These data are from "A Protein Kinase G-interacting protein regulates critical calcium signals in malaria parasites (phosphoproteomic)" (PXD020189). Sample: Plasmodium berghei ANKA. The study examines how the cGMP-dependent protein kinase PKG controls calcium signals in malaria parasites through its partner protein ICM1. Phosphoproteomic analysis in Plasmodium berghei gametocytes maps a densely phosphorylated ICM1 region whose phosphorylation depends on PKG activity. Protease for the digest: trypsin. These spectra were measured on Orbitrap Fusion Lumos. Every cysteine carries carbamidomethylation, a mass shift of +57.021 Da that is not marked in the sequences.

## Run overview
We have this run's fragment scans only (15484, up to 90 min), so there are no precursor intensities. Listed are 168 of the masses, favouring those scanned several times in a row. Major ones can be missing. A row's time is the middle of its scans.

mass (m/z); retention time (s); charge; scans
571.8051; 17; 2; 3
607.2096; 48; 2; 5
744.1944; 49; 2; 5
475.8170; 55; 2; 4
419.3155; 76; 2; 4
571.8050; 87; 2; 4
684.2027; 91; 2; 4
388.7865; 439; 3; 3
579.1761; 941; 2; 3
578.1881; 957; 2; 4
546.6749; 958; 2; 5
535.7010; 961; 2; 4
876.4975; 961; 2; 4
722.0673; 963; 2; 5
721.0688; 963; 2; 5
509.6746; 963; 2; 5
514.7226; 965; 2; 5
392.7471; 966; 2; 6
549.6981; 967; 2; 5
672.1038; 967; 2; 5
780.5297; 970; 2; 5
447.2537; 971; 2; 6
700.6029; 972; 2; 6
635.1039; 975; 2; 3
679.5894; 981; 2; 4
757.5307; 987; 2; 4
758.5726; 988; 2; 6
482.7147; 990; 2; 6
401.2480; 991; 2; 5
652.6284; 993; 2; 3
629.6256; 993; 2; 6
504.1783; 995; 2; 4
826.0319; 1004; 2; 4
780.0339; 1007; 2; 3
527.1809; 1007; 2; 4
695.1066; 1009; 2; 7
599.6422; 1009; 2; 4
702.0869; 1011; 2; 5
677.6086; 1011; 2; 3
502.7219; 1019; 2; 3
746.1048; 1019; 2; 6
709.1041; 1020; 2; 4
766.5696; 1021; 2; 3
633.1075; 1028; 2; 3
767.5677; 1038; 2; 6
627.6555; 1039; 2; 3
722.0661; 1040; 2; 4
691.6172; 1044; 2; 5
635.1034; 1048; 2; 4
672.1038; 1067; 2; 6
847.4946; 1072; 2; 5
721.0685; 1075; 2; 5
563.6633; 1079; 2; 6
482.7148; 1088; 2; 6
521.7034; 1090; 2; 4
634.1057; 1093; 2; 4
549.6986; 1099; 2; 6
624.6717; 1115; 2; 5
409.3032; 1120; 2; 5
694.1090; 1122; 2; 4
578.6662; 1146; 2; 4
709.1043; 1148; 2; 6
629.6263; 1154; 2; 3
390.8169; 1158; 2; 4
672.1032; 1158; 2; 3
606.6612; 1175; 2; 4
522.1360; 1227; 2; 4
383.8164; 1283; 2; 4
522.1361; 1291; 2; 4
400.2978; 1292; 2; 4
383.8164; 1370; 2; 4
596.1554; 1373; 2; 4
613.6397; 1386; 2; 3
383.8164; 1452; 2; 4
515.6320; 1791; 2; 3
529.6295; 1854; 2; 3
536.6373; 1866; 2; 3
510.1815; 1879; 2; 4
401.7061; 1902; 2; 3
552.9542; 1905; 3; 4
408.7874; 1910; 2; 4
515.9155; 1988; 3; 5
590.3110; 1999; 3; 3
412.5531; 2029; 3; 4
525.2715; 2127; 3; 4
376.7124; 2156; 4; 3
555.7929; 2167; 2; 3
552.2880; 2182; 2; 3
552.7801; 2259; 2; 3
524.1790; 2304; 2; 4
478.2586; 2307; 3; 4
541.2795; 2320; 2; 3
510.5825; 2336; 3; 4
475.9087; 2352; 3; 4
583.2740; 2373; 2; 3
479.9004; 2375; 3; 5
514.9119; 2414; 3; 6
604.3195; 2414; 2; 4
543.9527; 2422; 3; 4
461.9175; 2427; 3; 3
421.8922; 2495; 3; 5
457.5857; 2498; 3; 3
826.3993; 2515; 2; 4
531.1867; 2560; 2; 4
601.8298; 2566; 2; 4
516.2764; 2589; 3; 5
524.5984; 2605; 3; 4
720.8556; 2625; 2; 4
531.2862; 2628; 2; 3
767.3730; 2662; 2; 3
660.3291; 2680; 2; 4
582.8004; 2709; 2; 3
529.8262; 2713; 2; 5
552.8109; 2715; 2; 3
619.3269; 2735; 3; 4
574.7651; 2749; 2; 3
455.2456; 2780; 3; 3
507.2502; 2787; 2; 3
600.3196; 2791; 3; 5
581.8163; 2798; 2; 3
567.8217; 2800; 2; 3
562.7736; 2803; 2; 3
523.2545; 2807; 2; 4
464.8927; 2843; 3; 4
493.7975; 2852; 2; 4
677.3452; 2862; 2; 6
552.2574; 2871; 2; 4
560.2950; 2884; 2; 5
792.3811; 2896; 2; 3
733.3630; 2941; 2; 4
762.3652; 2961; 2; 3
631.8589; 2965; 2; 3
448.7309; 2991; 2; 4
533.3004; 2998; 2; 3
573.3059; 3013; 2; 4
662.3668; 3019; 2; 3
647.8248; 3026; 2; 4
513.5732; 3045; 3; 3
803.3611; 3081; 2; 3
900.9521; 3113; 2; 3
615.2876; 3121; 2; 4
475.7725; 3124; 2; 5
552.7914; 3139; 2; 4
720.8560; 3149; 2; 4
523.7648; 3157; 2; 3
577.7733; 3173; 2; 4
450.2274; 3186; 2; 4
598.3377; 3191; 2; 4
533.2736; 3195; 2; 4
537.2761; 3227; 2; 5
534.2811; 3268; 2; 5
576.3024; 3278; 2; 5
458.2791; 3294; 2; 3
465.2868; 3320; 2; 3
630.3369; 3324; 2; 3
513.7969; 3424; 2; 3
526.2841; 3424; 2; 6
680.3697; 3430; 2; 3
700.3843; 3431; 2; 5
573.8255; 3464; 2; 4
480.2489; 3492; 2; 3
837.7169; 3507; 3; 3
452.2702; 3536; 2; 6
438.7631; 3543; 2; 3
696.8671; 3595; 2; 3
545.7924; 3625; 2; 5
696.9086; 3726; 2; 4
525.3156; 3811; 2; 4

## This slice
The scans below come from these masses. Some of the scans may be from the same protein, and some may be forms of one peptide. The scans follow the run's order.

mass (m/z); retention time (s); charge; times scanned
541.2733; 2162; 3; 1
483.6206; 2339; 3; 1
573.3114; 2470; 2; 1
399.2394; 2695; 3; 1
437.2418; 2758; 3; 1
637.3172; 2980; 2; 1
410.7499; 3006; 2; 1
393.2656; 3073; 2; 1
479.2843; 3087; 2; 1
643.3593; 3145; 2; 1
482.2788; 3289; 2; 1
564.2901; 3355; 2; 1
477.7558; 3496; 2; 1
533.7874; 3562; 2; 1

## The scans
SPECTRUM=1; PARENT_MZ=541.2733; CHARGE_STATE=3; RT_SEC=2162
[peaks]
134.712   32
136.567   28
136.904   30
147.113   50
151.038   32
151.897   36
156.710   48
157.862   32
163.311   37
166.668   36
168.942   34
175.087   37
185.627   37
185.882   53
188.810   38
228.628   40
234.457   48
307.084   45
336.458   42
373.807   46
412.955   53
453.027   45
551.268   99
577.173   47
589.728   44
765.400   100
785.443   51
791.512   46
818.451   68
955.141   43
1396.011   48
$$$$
Identified fragments: no assignments
Plausible peptides: no confident match

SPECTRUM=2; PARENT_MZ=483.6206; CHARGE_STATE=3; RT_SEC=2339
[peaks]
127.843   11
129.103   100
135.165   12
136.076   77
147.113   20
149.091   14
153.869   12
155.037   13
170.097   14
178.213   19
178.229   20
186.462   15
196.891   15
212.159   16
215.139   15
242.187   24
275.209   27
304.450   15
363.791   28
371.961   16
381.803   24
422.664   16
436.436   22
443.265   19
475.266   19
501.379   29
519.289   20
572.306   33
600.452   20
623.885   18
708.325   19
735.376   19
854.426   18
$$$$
Identified fragments:
mz,ion
129.103,y1-H2O
136.076,immonium Y
147.113,y1
242.187,b2
275.209,y2
443.265,b4
501.379,y4
572.306,b5
600.452,y5
735.376,b6
Plausible peptides:
1. KISNEYNVILKK (confidence 99%)

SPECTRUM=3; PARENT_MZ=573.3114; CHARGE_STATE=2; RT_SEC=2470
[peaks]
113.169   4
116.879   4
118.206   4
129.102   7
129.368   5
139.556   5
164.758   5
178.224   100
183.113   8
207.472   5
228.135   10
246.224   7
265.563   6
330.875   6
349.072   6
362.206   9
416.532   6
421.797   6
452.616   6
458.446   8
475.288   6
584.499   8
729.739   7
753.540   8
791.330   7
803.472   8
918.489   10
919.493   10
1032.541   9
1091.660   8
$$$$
Identified fragments:
mz,ion
129.102,y1-H2O
228.135,b2
362.206,y3
475.288,y4
803.472,y7
918.489,y8
919.493,y8 M+1
1032.541,y9
Plausible peptides:
1. INDSIQINTK (confidence 99%)

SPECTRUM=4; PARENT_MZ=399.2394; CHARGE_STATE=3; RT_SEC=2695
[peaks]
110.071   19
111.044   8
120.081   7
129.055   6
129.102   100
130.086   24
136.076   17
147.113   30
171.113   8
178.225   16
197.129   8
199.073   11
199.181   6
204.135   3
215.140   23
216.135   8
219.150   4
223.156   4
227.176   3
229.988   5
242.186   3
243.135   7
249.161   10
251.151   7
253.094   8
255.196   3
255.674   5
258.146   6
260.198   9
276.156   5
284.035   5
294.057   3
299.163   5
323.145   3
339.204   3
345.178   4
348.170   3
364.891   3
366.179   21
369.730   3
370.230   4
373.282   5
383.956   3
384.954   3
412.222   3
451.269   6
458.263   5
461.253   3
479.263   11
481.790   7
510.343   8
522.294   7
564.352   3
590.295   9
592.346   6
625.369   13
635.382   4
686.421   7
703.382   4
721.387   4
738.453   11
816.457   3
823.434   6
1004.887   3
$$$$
Identified fragments:
mz,ion
110.071,immonium H
129.102,y1-H2O
130.086,y1-NH3
147.113,y1
216.135,b2
242.186,y2-H2O
255.674,y4++
260.198,y2
345.178,b3
366.179,internal-LDH
369.730,y6++
370.230,y9+++
373.282,y3
412.222,b7++
458.263,b4
479.263,internal-LLDH
481.790,y8-H2O++
510.343,y4
625.369,y5
738.453,y6
823.434,b7
Plausible peptides:
1. SKELLDHLIK (confidence 99%)

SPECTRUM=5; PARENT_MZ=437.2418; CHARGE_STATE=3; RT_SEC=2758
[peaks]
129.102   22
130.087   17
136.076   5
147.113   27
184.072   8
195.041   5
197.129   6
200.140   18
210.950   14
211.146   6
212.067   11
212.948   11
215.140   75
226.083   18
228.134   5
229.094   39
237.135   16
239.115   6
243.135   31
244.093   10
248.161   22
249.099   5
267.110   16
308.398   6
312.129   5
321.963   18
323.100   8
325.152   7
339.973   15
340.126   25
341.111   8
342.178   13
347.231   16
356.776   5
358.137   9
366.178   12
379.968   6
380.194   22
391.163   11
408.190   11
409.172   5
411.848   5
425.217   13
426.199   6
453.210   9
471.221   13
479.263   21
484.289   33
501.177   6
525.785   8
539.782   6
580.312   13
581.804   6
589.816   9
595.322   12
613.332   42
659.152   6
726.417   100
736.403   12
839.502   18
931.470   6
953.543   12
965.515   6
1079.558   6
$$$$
Identified fragments:
mz,ion
129.102,y1-H2O
130.087,y1-NH3
147.113,y1
200.140,internal-NI-CO
215.140,a2
226.083,internal-EN-H2O
228.134,internal-NI
229.094,internal-NN
237.135,internal-HV
239.115,internal-EH-CO
243.135,b2
244.093,internal-EN
248.161,y2
249.099,internal-EH-H2O
267.110,internal-EH
340.126,internal-ENN-H2O
342.178,internal-NNI
347.231,y3
358.137,internal-ENN
366.178,internal-EHV
380.194,internal-LEH
453.210,b4-H2O
471.221,b4
479.263,internal-LEHV
484.289,y4
525.785,y9-NH3++
589.816,y10-H2O++
595.322,y5-H2O
613.332,y5
726.417,y6
839.502,y7
953.543,y8
Plausible peptides:
1. LENNILEHVTK (confidence 99%)

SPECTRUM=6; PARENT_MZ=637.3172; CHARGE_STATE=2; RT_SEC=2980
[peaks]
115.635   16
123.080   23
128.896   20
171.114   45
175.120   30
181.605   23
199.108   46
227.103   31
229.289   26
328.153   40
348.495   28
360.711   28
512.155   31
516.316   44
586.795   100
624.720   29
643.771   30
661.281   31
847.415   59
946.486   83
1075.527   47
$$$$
Identified fragments:
mz,ion
171.114,a2
175.120,y1
199.108,b2
227.103,internal-PE
328.153,b3
516.316,y4
586.795,y10++
847.415,y7
946.486,y8
1075.527,y9
Plausible peptides:
1. TPEVDTDIIDR (confidence 99%)

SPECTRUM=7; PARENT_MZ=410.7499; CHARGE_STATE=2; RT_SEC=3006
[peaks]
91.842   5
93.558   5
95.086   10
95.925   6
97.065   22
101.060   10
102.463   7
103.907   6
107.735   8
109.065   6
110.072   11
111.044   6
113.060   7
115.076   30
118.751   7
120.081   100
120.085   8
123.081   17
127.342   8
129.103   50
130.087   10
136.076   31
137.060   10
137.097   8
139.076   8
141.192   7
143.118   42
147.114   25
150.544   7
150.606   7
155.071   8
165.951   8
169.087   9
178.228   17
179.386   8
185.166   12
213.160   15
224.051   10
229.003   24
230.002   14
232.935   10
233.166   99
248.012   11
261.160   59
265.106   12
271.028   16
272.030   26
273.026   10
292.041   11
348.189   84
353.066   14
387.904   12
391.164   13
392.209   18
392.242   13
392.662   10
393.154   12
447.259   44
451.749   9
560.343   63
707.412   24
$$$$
Identified fragments:
mz,ion
120.081,immonium F
129.103,y1-H2O
130.087,y1-NH3
147.114,y1
185.166,internal-LV-CO
213.160,internal-LV
233.166,a2
261.160,b2
348.189,y3
447.259,y4
560.343,b5
707.412,y6
Plausible peptides:
1. LFLVSNK (confidence 99%)

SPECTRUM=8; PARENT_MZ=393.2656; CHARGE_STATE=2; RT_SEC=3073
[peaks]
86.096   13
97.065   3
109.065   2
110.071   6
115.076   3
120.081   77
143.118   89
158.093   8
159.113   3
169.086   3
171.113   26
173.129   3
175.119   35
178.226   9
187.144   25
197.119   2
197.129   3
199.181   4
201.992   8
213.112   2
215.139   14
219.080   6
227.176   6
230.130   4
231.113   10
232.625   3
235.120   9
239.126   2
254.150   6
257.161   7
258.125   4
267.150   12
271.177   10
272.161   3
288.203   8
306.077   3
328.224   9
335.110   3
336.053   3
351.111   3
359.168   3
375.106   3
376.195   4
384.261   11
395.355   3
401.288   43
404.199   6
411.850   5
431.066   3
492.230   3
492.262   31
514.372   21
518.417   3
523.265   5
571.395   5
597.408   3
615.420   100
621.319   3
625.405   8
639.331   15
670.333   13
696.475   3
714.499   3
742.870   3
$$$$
Identified fragments:
mz,ion
86.096,immonium L/I
143.118,a2
158.093,y1-NH3
171.113,b2
175.119,y1
187.144,internal-TI-CO
197.129,internal-TI-H2O
199.181,internal-II-CO
215.139,internal-TI
227.176,internal-II
254.150,b3-H2O
271.177,y2-NH3
272.161,b3
288.203,y2
328.224,internal-TII
384.261,precursor-H2O++
401.288,y3
514.372,y4
597.408,y5-H2O
615.420,y5
696.475,y6-H2O
Plausible peptides:
1. AVTIILR (confidence 50%)
2. AVTLLIR (confidence 50%)

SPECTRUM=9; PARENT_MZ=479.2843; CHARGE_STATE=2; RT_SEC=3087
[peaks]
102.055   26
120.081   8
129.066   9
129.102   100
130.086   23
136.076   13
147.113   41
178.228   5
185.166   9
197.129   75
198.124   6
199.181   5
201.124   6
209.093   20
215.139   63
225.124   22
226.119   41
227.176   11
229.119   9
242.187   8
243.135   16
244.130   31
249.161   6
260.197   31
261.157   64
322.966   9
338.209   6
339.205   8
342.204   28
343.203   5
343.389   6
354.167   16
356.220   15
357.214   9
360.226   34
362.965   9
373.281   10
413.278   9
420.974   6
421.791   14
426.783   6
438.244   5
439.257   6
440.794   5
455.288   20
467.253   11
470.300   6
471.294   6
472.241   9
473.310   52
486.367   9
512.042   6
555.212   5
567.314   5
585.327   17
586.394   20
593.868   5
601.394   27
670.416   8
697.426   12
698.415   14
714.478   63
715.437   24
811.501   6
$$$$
Identified fragments:
mz,ion
102.055,a1
129.102,y1-H2O
130.086,y1-NH3
147.113,y1
199.181,internal-IL-CO
215.139,a2
225.124,b2-H2O
227.176,internal-IL
243.135,b2
244.130,y2-NH3
261.157,y2
338.209,internal-IEI-H2O
343.203,y3-NH3
354.167,b3-H2O
356.220,internal-IEI
360.226,y3
455.288,internal-EILV
467.253,b4-H2O
473.310,y4
586.394,y5
698.415,y6-NH3
715.437,y6
811.501,y7-NH3
Plausible peptides:
1. EIEILVNK (confidence 99%)

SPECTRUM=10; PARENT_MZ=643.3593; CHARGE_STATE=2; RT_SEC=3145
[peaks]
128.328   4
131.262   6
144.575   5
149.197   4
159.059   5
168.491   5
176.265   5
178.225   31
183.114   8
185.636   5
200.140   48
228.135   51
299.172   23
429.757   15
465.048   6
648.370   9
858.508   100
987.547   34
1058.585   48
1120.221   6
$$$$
Identified fragments:
mz,ion
200.140,a2
228.135,b2
299.172,b3
429.757,y8++
648.370,y6
858.508,y8
987.547,y9
1058.585,y10
Plausible peptides:
1. NLAEPLSTATIR (confidence 90%)

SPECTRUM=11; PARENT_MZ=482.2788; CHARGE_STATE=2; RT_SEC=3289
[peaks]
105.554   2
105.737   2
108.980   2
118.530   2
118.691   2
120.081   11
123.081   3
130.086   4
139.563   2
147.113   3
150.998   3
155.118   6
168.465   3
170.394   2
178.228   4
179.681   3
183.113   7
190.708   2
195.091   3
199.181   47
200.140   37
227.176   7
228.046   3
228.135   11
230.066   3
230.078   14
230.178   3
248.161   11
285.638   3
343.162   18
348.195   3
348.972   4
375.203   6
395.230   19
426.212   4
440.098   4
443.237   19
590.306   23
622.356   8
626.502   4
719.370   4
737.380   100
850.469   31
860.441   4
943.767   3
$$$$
Identified fragments:
mz,ion
120.081,immonium F
130.086,y1-NH3
147.113,y1
199.181,a2
200.140,internal-NI-CO
227.176,b2
228.135,internal-NI
230.078,internal-DN
248.161,y2
343.162,internal-IDN
375.203,internal-NIF
395.230,y3
622.356,y5
719.370,y6-H2O
737.380,y6
850.469,y7
Plausible peptides:
1. IIDNIFTK (confidence 95%)

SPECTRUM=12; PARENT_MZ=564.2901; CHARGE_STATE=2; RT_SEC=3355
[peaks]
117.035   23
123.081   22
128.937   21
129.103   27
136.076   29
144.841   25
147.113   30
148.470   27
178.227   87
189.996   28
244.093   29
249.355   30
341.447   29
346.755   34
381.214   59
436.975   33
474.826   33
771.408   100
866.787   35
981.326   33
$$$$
Identified fragments:
mz,ion
129.103,y1-H2O
136.076,immonium Y
147.113,y1
244.093,b2
381.214,y3
771.408,y6
Plausible peptides:
1. ENIYNISFK (confidence 75%)

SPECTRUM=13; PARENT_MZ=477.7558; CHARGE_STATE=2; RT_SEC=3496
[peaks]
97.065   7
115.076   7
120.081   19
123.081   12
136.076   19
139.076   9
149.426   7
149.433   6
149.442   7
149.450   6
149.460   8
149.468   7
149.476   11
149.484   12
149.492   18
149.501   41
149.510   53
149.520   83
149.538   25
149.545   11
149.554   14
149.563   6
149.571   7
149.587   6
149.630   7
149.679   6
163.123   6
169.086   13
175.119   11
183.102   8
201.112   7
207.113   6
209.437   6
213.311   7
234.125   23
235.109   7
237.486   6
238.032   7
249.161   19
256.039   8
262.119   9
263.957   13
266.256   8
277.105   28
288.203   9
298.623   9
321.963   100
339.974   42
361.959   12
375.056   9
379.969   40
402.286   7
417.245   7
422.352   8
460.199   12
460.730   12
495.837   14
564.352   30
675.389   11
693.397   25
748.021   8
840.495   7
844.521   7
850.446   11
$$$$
Identified fragments:
mz,ion
120.081,immonium F
136.076,immonium Y
175.119,y1
234.125,a2
262.119,b2
288.203,y2
564.352,y4
675.389,y5-H2O
693.397,y5
Plausible peptides:
1. NFEYILR (confidence 90%)

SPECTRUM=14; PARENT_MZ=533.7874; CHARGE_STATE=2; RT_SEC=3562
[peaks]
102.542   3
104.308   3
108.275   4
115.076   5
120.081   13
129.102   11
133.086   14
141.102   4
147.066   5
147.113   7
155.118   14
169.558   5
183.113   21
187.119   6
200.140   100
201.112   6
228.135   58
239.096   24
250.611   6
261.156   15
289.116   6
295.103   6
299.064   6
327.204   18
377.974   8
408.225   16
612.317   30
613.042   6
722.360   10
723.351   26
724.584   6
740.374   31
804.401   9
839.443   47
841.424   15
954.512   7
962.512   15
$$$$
Identified fragments:
mz,ion
120.081,immonium F
129.102,y1-H2O
147.113,y1
200.140,a2
228.135,b2
261.156,y2
327.204,b3
408.225,y3
612.317,y5
723.351,y6-NH3
740.374,y6
839.443,y7
Plausible peptides:
1. NLVQGFFNK (confidence 99%)

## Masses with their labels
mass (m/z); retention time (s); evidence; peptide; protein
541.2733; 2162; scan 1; unlabelled; -
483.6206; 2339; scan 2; KISNEYNVILKK; Dynein beta chain, putative (A0A509ANT6)
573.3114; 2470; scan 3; INDSIQINTK; Dynein beta chain, putative (A0A509ANT6)
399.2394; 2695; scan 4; SKELLDHLIK; Dynein beta chain, putative (A0A509ANT6)
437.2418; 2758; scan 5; LENNILEHVTK; Dynein beta chain, putative (A0A509ANT6)
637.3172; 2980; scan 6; TPEVDTDIIDR; Dynein beta chain, putative (A0A509ANT6)
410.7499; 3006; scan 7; LFLVSNK; Dynein beta chain, putative (A0A509ANT6)
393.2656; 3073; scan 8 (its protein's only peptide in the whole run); AVTIILR (I or L uncertain); T-complex protein 1 subunit eta (A0A509AFF6) (rests on one peptide)
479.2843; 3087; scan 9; EIEILVNK; Dynein beta chain, putative (A0A509ANT6)
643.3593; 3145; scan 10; NLAEPLSTATIR; Dynein beta chain, putative (A0A509ANT6)
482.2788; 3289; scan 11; IIDNIFTK; Dynein beta chain, putative (A0A509ANT6)
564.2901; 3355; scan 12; ENIYNISFK (uncertain); Dynein beta chain, putative (A0A509ANT6), if the peptide is right
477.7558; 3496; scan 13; NFEYILR; Dynein beta chain, putative (A0A509ANT6)
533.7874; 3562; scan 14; NLVQGFFNK; Dynein beta chain, putative (A0A509ANT6)

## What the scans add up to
- Scans 2, 3, 4, 5, 6, 7, 9, 10, 11, 13 and 14: 11 peptides of Dynein beta chain, putative (PBANKA_1329200, A0A509ANT6). These scans cover residues 3118-3126, 3200-3209, 3732-3743, 4024-4031, 4110-4120, 4358-4369, 4494-4503, 5129-5135, 5197-5207, 5718-5724 and 5802-5809 of its 6471 residues. Scan 12 may belong here too.